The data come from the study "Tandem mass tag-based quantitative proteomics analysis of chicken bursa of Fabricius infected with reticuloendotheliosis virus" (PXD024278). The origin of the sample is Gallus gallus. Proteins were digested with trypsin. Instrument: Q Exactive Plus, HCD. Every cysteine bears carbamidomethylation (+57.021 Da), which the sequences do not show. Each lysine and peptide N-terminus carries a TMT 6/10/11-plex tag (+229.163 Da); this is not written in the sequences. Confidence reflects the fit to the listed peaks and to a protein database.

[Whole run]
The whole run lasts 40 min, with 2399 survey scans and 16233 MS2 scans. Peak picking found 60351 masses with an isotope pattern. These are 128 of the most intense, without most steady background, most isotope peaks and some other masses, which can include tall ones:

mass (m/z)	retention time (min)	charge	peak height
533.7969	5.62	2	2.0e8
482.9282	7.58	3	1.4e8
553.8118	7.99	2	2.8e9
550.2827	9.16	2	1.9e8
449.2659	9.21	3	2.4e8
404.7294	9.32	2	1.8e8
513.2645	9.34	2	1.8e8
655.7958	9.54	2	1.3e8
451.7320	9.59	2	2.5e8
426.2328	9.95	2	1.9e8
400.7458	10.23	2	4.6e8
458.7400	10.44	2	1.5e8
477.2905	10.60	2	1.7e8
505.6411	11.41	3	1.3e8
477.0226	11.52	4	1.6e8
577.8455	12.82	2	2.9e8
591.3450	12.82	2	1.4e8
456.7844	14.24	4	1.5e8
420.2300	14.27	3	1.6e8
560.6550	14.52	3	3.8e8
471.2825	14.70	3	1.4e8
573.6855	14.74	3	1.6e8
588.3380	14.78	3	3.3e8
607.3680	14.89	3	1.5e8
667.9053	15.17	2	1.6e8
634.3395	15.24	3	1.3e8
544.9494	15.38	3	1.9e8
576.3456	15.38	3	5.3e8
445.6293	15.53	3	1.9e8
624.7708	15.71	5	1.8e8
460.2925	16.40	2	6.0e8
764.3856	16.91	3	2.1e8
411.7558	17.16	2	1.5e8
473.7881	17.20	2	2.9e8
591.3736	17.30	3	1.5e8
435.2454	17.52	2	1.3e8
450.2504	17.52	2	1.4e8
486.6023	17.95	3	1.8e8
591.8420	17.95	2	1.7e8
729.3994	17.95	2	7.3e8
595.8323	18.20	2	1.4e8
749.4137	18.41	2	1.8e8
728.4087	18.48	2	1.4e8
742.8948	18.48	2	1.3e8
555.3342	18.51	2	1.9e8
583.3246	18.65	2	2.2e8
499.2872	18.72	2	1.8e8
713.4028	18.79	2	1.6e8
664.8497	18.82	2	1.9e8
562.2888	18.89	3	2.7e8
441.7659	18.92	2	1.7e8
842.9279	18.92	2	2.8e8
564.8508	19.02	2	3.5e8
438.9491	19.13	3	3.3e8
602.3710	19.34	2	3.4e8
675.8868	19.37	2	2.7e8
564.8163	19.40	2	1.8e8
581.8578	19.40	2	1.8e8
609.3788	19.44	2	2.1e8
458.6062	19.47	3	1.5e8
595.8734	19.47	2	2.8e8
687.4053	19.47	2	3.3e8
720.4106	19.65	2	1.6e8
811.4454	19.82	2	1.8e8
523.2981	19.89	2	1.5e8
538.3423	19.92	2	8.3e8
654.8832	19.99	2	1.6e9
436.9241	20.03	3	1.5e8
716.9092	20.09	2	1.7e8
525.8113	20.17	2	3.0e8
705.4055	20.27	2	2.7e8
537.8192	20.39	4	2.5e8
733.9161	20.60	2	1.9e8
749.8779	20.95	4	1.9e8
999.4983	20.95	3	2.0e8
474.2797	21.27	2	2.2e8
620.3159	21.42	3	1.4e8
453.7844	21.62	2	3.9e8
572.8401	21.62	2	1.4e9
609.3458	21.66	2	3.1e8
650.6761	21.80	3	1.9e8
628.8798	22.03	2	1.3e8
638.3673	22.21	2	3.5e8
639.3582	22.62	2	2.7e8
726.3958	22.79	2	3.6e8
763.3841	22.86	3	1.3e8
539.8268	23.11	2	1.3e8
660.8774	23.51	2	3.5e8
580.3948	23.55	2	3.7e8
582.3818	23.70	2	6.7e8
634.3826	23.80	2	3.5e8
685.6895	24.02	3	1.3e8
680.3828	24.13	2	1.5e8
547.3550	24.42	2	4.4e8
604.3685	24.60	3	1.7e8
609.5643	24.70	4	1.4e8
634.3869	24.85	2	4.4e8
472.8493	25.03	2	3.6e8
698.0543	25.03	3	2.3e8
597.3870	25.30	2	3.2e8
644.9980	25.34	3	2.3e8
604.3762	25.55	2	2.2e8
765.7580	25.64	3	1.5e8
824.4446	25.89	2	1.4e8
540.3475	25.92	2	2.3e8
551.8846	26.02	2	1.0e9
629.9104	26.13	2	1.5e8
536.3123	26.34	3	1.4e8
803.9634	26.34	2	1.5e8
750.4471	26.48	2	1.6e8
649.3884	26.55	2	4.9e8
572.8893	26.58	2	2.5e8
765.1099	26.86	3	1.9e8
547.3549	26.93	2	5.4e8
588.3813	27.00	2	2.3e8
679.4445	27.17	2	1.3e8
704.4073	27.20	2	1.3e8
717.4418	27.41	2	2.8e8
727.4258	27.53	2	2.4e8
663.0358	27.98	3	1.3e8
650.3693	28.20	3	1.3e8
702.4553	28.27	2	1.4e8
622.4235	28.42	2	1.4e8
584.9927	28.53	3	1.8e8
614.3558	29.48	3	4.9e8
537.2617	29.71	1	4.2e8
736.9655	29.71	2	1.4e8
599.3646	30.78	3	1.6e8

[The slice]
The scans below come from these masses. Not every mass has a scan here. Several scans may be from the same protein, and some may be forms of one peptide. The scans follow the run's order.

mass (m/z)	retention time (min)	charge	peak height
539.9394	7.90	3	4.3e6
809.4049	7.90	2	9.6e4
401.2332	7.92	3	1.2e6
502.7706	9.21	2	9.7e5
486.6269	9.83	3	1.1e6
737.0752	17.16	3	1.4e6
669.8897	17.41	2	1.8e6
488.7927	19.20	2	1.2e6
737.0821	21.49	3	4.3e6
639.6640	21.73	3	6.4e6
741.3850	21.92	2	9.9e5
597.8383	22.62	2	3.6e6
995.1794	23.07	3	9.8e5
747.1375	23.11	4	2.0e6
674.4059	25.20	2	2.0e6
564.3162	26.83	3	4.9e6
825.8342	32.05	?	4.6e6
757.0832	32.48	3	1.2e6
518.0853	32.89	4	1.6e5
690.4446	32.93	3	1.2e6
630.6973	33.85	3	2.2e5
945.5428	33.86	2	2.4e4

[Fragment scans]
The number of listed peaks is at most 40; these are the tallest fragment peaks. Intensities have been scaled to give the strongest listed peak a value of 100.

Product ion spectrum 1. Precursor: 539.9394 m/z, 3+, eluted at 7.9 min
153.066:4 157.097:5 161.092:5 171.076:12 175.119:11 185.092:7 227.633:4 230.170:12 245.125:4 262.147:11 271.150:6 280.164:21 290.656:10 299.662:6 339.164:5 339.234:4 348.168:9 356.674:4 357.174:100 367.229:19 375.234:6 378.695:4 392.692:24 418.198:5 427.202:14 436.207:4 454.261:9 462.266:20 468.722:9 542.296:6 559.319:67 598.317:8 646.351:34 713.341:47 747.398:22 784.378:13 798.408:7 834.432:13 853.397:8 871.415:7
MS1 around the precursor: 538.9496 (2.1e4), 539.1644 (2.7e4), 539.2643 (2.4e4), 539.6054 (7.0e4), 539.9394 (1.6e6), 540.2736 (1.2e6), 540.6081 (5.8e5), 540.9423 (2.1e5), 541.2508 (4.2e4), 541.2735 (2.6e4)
Ions assigned: 175.119 (y1 +R), 375.234 (y3 +LS), 462.266 (y4 +S), 559.319 (y5 +P), 280.164 (y5++), 646.351 (y6 +S), 747.398 (y7 +T), 834.432 (y8 +S), 367.229 (b1 +H), 454.261 (b2 +S), 227.633 (b2++), 271.150 (b3++ +S), 598.317 (b4 +G), 299.662 (b4++), 713.341 (b5 +D), 357.174 (b5++), 784.378 (b6 +A), 392.692 (b6++), 871.415 (b7 +S), 436.207 (b7++), 245.125 (y2-NH3), 542.296 (y5-NH3), 290.656 (b4-H2O++), 348.168 (b5-H2O++), 853.397 (b7-H2O), 427.202 (b7-H2O++), 339.234 (a1), 157.097 (internal SP-CO), 185.092 (internal SP), 230.170 (whole tag)
Best match: HSSGDASTSPSLSR
Confidence: 99%
Protein: Eyes absent homolog (EYA3, A0A8V0YAP9)

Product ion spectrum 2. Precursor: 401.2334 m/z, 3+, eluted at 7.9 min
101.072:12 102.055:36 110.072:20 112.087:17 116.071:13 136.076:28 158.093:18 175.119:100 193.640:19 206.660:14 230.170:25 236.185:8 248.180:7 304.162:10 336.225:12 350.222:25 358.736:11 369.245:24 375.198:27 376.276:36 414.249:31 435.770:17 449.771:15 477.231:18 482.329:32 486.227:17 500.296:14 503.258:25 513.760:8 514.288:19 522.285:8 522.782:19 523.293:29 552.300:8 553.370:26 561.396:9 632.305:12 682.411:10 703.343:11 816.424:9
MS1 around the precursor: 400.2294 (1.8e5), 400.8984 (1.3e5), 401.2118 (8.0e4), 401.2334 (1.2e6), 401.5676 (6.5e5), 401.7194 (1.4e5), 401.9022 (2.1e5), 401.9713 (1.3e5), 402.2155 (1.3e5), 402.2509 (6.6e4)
Ions assigned: 175.119 (y1 +R), 304.162 (y2 +E), 375.198 (y3 +A), 503.258 (y4 +Q), 632.305 (y5 +E), 703.343 (y6 +A), 816.424 (y7 +L), 193.640 (b1++ +R), 350.222 (b4++ +LAE), 414.249 (b5++ +Q), 449.771 (b6++ +A), 514.288 (b7++ +E), 158.093 (y1-NH3), 486.227 (y4-NH3), 482.329 (b2-NH3), 553.370 (b3-NH3), 682.411 (b4-NH3), 101.072 (Imm-Q), 102.055 (Imm-E), 112.087 (Imm-R-NH3), 230.170 (whole tag)
Best match: RLAEQAER
Confidence: 99%
Protein: 14-3-3 protein gamma (YWHAG, Q5F3W6)

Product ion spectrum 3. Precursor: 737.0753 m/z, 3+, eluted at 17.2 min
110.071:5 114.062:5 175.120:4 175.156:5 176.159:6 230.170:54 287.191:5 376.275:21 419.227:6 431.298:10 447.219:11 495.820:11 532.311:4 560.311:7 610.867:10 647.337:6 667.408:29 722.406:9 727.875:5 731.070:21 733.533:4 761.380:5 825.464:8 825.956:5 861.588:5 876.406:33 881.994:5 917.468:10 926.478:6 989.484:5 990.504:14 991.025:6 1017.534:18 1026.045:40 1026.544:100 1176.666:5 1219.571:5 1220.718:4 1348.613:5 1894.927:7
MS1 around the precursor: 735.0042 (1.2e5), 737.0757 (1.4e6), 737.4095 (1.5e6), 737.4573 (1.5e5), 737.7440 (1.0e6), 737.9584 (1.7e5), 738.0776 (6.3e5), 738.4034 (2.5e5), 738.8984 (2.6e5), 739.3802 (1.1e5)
Ions assigned: 376.275 (y1 +K), 733.533 (y2 +K), 861.588 (y3 +Q), 431.298 (y3++), 495.820 (y4++ +E), 1220.718 (y6 +TE), 610.867 (y6++), 667.408 (y7++ +L), 825.464 (y10++ +SND), 881.994 (y11++ +L), 287.191 (b1 +G), 447.219 (b2 +C), 560.311 (b3 +L), 647.337 (b4 +S), 761.380 (b5 +N), 876.406 (b6 +D), 989.484 (b7 +L), 1219.571 (b9 +TE), 1348.613 (b10 +E), 917.468 (b12++ +QK), 419.227 (a2), 532.311 (a3), 731.070 (precursor-H2O+++), 230.170 (whole tag)
Best match: GCLSNDLTEEQKK
Confidence: 99%
Protein: Ribosyldihydronicotinamide dehydrogenase [quinone] (NQO2, A0A8V0YD42)

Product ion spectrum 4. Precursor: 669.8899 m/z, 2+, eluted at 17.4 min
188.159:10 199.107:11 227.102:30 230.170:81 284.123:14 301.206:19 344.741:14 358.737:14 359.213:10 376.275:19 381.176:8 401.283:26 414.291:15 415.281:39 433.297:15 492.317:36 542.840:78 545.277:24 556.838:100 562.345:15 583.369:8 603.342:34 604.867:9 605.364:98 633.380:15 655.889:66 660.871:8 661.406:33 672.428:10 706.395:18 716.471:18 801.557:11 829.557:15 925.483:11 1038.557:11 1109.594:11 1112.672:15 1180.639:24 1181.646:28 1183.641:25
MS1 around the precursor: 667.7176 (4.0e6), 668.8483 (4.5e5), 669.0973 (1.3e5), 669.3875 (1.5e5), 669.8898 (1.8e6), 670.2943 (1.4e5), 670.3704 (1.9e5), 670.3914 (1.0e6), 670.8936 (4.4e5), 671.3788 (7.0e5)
Ions assigned: 376.275 (y1 +K), 562.345 (y3 +GE), 633.380 (y4 +A), 925.483 (y6 +YE), 1038.557 (y7 +L), 301.206 (b1 +A), 414.291 (b2 +L), 706.395 (b4 +YE), 660.871 (precursor-H2O++), 230.170 (whole tag)
Best match: ALYEAGEK
Confidence: 90%
Protein: Annexin (Q6QAZ9)

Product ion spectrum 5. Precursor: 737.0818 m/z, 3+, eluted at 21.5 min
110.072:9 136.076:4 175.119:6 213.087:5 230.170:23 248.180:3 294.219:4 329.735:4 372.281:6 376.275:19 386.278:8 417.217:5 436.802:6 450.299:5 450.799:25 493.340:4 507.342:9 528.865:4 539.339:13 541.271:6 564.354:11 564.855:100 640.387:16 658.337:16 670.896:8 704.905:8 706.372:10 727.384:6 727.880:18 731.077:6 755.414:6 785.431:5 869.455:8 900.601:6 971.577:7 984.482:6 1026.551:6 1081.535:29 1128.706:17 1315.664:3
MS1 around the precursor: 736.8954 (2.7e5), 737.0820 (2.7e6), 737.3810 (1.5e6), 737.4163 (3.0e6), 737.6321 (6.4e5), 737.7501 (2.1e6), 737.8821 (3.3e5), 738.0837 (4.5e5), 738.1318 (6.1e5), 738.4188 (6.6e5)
Ions assigned: 376.275 (y1 +K), 539.339 (y2 +Y), 640.387 (y3 +T), 755.414 (y4 +D), 869.455 (y5 +N), 984.482 (y6 +D), 1081.535 (y7 +P), 541.271 (y7++), 294.219 (b1++ +K), 329.735 (b2++ +A), 386.278 (b3++ +L), 450.799 (b4++ +E), 507.342 (b5++ +L), 1128.706 (b6 +D), 564.855 (b6++), 670.896 (b8++ +PD), 785.431 (b10++ +ND), 731.077 (precursor-H2O+++), 213.087 (internal DP), 136.076 (Imm-Y), 230.170 (whole tag)
Best match: KALELDPDNDTYK
Confidence: 99%
Protein: Small glutamine-rich tetratricopeptide repeat-containing protein beta (SGTA, A0A8V1AGW4)

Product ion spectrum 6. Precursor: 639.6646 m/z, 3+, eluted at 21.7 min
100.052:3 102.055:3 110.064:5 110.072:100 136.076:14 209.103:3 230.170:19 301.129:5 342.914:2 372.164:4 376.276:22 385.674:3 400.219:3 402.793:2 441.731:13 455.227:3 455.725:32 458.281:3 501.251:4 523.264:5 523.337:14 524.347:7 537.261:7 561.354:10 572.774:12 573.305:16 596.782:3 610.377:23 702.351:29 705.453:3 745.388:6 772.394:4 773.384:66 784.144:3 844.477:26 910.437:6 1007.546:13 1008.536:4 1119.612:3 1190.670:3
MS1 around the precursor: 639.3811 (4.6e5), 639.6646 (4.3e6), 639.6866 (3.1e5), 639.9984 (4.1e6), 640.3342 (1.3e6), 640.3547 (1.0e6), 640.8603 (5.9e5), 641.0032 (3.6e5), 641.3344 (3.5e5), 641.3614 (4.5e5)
Ions assigned: 376.276 (y1 +K), 523.337 (y2 +F), 610.377 (y3 +S), 844.477 (y5 +AY), 1007.546 (y6 +Y), 458.281 (b2 +DI), 573.305 (b3 +D), 702.351 (b4 +E), 773.384 (b5 +A), 910.437 (b6 +H), 455.725 (b6++), 537.261 (b7++ +Y), 572.774 (b8++ +A), 745.388 (a5), 209.103 (internal AH), 301.129 (internal HY), 372.164 (internal AHY), 102.055 (Imm-E), 110.072 (Imm-H), 136.076 (Imm-Y), 230.170 (whole tag)
Best match: DIDEAHYAYSFK
Confidence: 99%
Protein: Transcription elongation factor SPT6 (SUPT6H, A0A8V1AIS5)

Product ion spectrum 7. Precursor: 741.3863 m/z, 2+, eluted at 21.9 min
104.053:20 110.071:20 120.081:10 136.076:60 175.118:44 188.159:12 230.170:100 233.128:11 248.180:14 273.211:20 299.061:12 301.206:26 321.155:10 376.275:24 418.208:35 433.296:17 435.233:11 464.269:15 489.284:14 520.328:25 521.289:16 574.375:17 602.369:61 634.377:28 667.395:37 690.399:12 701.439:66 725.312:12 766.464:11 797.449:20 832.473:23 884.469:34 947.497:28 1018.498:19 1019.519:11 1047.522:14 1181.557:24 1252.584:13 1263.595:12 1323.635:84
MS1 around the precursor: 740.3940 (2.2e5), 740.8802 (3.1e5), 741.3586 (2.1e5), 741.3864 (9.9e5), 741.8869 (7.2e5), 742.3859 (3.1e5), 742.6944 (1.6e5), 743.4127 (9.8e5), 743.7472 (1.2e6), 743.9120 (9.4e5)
Ions assigned: 175.118 (y1 +R), 435.233 (y3 +PY), 1018.498 (y8), 1181.557 (y9 +Y), 301.206 (b1 +A), 464.269 (b2 +Y), 521.289 (b3 +G), 634.377 (b4 +I), 884.469 (b6 +YS), 1047.522 (b7 +Y), 321.155 (y2-NH3), 418.208 (y3-NH3), 273.211 (a1), 136.076 (Imm-Y), 230.170 (whole tag)
Best match: AYGIYSYPYR
Confidence: 99%
Protein: Peptidase S1 domain-containing protein (LOC100858579, A0A8V1AFB0)

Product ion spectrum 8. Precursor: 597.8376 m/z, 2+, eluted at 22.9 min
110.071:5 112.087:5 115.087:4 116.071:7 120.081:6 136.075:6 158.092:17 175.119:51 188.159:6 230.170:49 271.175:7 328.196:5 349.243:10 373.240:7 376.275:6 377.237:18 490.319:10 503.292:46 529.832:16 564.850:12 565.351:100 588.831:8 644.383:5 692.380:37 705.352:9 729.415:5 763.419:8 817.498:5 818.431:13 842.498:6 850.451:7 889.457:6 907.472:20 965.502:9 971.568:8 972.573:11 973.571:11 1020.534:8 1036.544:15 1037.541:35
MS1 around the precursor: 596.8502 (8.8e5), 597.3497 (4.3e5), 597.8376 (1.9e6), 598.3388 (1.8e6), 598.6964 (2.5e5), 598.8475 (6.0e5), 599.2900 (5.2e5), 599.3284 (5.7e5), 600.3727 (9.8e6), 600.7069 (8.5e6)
Ions assigned: 175.119 (y1 +R), 503.292 (y5), 705.352 (y7 +SD), 818.431 (y8 +L), 377.237 (b1 +F), 490.319 (b2 +L), 692.380 (b4 +SD), 763.419 (b5 +A), 850.451 (b6 +S), 907.472 (b7 +G), 158.092 (y1-NH3), 271.175 (y2-NH3), 328.196 (y3-NH3), 889.457 (b7-H2O), 349.243 (a1), 588.831 (precursor-H2O++), 112.087 (Imm-R-NH3), 120.081 (Imm-F), 230.170 (whole tag)
Best match: FLSDASGLR
Confidence: 99%
Protein: Lysine-specific demethylase (KDM3B, A0A8V0YN65)

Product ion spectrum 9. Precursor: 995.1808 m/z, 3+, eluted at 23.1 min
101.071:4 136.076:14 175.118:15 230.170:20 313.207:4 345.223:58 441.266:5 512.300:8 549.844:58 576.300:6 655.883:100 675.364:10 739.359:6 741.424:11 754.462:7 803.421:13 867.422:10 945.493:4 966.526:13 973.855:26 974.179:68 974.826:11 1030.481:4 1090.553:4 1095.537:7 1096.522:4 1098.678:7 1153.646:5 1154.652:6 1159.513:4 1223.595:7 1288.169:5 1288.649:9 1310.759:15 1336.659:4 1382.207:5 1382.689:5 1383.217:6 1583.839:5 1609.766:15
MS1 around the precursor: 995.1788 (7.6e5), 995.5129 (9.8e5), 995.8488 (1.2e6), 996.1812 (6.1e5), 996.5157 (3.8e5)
Ions assigned: 175.118 (y1 +R), 345.223 (y3 +GI), 741.424 (y7), 1098.678 (y8 +K), 549.844 (y8++), 1310.759 (y10 +PD), 655.883 (y10++), 576.300 (b3 +M[Oxidation]QA), 739.359 (b4 +Y), 867.422 (b5 +Q), 1030.481 (b6 +Y), 441.266 (b2-CH4SO), 512.300 (b3-CH4SO), 675.364 (b4-CH4SO), 803.421 (b5-CH4SO), 1609.766 (b12-CH4SO), 101.071 (Imm-Q), 136.076 (Imm-Y), 230.170 (whole tag)
Best match: M[Oxidation]QAYQYEQISADPDKPLADGIR
Confidence: 99%
Protein: Transcription elongation factor SPT6 (SUPT6H, A0A8V1AIS5)

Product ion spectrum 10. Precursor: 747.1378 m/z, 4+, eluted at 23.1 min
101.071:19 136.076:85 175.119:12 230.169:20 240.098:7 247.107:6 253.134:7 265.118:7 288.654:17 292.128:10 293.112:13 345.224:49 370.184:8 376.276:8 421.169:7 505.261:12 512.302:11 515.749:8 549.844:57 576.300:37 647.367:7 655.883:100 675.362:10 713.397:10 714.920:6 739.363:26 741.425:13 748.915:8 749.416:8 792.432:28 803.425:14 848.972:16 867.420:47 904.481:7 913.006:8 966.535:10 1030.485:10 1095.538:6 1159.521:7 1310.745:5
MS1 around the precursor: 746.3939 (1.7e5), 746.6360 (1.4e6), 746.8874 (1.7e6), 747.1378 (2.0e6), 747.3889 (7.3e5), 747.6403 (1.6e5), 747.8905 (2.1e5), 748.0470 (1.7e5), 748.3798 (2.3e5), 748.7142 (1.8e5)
Ions assigned: 175.119 (y1 +R), 345.224 (y3 +GI), 741.425 (y7), 549.844 (y8++ +K), 655.883 (y10++ +PD), 713.397 (y11++ +D), 748.915 (y12++ +A), 792.432 (y13++ +S), 848.972 (y14++ +I), 913.006 (y15++ +Q), 505.261 (b2 +M[Oxidation]Q), 576.300 (b3 +A), 739.363 (b4 +Y), 867.420 (b5 +Q), 1030.485 (b6 +Y), 1159.521 (b7 +E), 647.367 (y10-NH3++), 904.481 (y15-NH3++), 512.302 (b3-CH4SO), 675.362 (b4-CH4SO), 803.425 (b5-CH4SO), 265.118 (internal YE-CO), 292.128 (internal YQ), 293.112 (internal YE), 421.169 (internal QYE), 101.071 (Imm-Q), 136.076 (Imm-Y), 230.169 (whole tag), 749.416 (y12++ isotope)
Best match: M[Oxidation]QAYQYEQISADPDKPLADGIR via the M+2 peak
Confidence: 99%
Protein: Transcription elongation factor SPT6 (SUPT6H, A0A8V1AIS5)

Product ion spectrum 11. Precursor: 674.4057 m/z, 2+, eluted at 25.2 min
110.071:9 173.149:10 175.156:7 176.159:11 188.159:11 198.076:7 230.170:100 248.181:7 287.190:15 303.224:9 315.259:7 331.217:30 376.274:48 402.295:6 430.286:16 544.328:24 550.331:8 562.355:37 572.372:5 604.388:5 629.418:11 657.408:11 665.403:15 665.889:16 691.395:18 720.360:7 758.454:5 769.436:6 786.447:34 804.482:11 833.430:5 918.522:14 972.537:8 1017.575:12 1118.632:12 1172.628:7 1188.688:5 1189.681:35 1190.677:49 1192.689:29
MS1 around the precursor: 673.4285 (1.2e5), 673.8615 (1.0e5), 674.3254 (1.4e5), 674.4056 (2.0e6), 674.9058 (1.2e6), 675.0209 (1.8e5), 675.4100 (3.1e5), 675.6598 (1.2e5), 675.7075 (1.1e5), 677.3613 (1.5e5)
Ions assigned: 376.274 (y1 +K), 562.355 (y2 +W), 691.395 (y3 +E), 804.482 (y4 +L), 918.522 (y5 +N), 331.217 (b1 +T), 430.286 (b2 +V), 544.328 (b3 +N), 657.408 (b4 +L), 786.447 (b5 +E), 972.537 (b6 +W), 769.436 (b5-NH3), 303.224 (a1), 402.295 (a2), 629.418 (a4), 758.454 (a5), 665.403 (precursor-H2O++), 665.889 (precursor-NH3++), 230.170 (whole tag)
Best match: TVNLEWK
Confidence: 99%
Protein: Tenascin (TNC, P10039)

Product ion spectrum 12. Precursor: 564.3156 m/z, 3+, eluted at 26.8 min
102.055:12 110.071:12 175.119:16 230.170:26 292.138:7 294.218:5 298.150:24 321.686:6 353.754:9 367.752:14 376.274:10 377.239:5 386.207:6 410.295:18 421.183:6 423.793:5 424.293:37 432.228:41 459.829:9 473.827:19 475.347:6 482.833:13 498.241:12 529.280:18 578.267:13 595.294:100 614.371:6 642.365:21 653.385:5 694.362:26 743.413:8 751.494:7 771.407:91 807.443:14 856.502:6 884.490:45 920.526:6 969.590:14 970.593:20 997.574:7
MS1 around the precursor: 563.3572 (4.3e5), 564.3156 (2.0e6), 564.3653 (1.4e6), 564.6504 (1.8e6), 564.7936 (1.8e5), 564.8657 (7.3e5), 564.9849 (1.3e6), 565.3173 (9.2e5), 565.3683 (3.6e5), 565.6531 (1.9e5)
Ions assigned: 175.119 (y1 +R), 498.241 (y4 +GHE), 595.294 (y5 +P), 298.150 (y5++), 694.362 (y6 +V), 807.443 (y7 +I), 920.526 (y8 +L), 432.228 (b2 +SD), 529.280 (b3 +P), 642.365 (b4 +L), 771.407 (b5 +E), 884.490 (b6 +L), 997.574 (b7 +I), 578.267 (y5-NH3), 614.371 (a4), 743.413 (a5), 856.502 (a6), 292.138 (internal PGH), 421.183 (internal PGHE), 102.055 (Imm-E), 110.071 (Imm-H), 230.170 (whole tag)
Best match: SDPLELIVPGHER
Confidence: 99%
Protein: Tenascin (TNC, P10039)

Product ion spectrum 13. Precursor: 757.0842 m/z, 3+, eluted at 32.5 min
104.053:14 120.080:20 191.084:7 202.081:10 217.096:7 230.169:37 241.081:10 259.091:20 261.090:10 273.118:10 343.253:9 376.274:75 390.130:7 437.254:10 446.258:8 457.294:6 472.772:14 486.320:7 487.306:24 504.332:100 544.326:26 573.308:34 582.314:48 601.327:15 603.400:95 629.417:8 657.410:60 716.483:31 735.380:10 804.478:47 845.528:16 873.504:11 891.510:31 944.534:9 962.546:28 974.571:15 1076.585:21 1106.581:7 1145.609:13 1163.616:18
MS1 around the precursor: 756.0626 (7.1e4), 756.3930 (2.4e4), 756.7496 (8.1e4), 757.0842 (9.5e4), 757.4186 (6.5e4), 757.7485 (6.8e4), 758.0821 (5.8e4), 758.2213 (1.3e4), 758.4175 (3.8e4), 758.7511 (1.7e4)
Ions assigned: 376.274 (y1 +K), 504.332 (y2 +Q), 603.400 (y3 +V), 716.483 (y4 +I), 845.528 (y5 +E), 974.571 (y6 +E), 343.253 (b1 +I), 457.294 (b2 +N), 544.326 (b3 +S), 657.410 (b4 +I), 804.478 (b5 +F), 891.510 (b6 +S), 962.546 (b7 +A), 1076.585 (b8 +N), 1163.616 (b9 +S), 486.320 (y2-H2O), 487.306 (y2-NH3), 873.504 (b6-H2O), 944.534 (b7-H2O), 1145.609 (b9-H2O), 629.417 (a4), 202.081 (internal NS), 241.081 (internal EE-H2O), 259.091 (internal EE), 261.090 (internal ME), 273.118 (internal SAN), 390.130 (internal MEE), 104.053 (Imm-M), 120.080 (Imm-F), 230.169 (whole tag)
Best match: INSIFSANSMEEIVQK via the M+1 peak
Confidence: 99%
Protein: 3-hydroxyisobutyryl-CoA hydrolase, mitochondrial (HIBCH, Q5ZJ60)

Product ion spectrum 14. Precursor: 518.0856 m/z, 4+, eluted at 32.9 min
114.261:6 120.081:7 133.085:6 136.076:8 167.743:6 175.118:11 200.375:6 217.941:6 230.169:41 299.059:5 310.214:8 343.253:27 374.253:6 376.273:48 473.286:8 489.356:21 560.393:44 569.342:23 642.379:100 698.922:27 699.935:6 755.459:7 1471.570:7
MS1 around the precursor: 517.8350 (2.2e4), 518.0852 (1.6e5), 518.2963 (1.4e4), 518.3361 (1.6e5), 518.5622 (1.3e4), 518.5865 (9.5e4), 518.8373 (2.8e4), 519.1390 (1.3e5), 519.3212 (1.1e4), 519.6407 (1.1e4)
Ions assigned: 376.273 (y1 +K), 489.356 (y2 +L), 560.393 (y3 +A), 343.253 (b1 +L), 569.342 (b3 +PE), 642.379 (b7++), 698.922 (b8++ +L), 755.459 (b9++ +I), 473.286 (internal KD), 230.169 (whole tag)
Best match: LPELEKDLIALK
Confidence: 99%
Protein: 3-hydroxyisobutyryl-CoA hydrolase, mitochondrial (HIBCH, Q5ZJ60)

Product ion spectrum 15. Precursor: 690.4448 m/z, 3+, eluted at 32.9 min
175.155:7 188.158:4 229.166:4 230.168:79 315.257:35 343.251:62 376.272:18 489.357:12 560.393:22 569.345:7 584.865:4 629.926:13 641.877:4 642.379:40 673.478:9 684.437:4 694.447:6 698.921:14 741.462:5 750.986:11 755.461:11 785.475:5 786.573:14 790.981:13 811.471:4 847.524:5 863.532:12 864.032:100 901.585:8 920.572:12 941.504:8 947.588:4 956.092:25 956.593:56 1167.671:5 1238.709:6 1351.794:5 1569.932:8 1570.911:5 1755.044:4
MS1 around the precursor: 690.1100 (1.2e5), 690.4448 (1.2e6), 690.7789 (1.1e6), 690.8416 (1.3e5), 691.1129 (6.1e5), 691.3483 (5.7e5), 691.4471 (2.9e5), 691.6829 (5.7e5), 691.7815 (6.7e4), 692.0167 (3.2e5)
The same neutral mass as scan 14, in a different charge state and at about the same time. Shared peaks include that scan's b1, b3, b7++, b8++, b9++, y1, y2 and y3.
Ions assigned: 376.272 (y1 +K), 489.357 (y2 +L), 560.393 (y3 +A), 673.478 (y4 +I), 901.585 (y6 +DL), 629.926 (y7++ +K), 694.447 (y8++ +E), 750.986 (y9++ +L), 864.032 (y11++ +PE), 343.251 (b1 +L), 569.345 (b3 +PE), 811.471 (b5 +LE), 584.865 (b6++ +K), 642.379 (b7++ +D), 698.921 (b8++ +L), 755.461 (b9++ +I), 790.981 (b10++ +A), 847.524 (b11++ +L), 315.257 (a1), 684.437 (precursor-H2O+++), 941.504 (internal PELEKD), 230.168 (whole tag)
Best match: LPELEKDLIALK
Confidence: 99%
Protein: 3-hydroxyisobutyryl-CoA hydrolase, mitochondrial (HIBCH, Q5ZJ60)

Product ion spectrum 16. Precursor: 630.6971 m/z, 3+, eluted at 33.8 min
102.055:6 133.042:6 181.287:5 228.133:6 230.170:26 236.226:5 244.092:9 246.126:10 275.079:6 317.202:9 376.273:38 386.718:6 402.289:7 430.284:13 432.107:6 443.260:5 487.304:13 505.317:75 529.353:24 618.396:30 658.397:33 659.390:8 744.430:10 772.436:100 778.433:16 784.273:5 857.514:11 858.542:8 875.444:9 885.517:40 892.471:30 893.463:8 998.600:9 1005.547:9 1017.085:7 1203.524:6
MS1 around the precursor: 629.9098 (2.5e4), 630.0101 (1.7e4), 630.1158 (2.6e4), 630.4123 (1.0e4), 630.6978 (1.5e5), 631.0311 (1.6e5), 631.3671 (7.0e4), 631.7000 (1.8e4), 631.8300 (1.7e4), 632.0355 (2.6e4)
Ions assigned: 376.273 (y1 +K), 505.317 (y2 +E), 618.396 (y3 +I), 778.433 (y4 +C), 892.471 (y5 +N), 1005.547 (y6 +I), 317.202 (b1 +S), 430.284 (b2 +I), 529.353 (b3 +V), 658.397 (b4 +E), 772.436 (b5 +N), 885.517 (b6 +I), 998.600 (b7 +I), 487.304 (y2-H2O), 875.444 (y5-NH3), 402.289 (a2), 228.133 (internal NI), 244.092 (internal EN), 275.079 (internal NC), 102.055 (Imm-E), 133.042 (Imm-C(cam)), 230.170 (whole tag)
Best match: SIVENIINCIEK
Confidence: 99%
Protein: TLR1LA (C4PBV3)

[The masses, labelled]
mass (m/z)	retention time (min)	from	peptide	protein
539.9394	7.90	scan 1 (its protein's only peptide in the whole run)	HSSGDASTSPSLSR	EYA3 (rests on one peptide)
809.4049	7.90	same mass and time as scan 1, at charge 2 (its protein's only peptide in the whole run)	HSSGDASTSPSLSR	EYA3 (rests on one peptide)
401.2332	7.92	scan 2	RLAEQAER	YWHAG
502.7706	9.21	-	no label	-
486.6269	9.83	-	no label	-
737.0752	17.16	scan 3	GCLSNDLTEEQKK	NQO2
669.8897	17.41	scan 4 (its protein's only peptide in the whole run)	ALYEAGEK	Annexin (Q6QAZ9) (rests on one peptide)
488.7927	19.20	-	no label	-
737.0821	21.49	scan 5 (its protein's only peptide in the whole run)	KALELDPDNDTYK	SGTA (rests on one peptide)
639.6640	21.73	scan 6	DIDEAHYAYSFK	SUPT6H
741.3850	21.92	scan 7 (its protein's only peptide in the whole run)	AYGIYSYPYR	Peptidase S1 domain-containing protein (A0A8V1AFB0) (rests on one peptide)
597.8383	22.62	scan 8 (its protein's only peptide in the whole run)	FLSDASGLR	KDM3B (rests on one peptide)
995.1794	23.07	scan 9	M[Oxidation]QAYQYEQISADPDKPLADGIR	SUPT6H
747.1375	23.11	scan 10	M[Oxidation]QAYQYEQISADPDKPLADGIR via the M+2 peak	SUPT6H
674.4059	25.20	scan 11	TVNLEWK	TNC
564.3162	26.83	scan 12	SDPLELIVPGHER	TNC
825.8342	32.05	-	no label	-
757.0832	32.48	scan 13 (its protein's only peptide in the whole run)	INSIFSANSMEEIVQK via the M+1 peak	HIBCH (rests on one peptide)
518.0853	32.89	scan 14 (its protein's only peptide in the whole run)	LPELEKDLIALK	HIBCH (rests on one peptide)
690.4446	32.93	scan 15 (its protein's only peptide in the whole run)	LPELEKDLIALK	HIBCH (rests on one peptide)
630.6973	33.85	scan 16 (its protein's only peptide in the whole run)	SIVENIINCIEK	TLR1LA (C4PBV3) (rests on one peptide)
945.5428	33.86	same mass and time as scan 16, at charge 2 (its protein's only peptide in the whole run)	SIVENIINCIEK	TLR1LA (C4PBV3) (rests on one peptide)

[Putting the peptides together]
- Scans 6, 9 and 10: 2 peptides of Transcription elongation factor SPT6 (SUPT6H, A0A8V1AIS5). These scans cover residues 419-440 and 639-650 of its 1738 residues.
- Scans 11 and 12: 2 peptides of Tenascin (TNC, P10039). These scans cover residues 608-614 and 1268-1280 of its 1808 residues.
- Scans 13, 14 and 15: 2 peptides of 3-hydroxyisobutyryl-CoA hydrolase, mitochondrial (HIBCH, Q5ZJ60). These scans cover residues 221-232 and 267-282 of its 385 residues.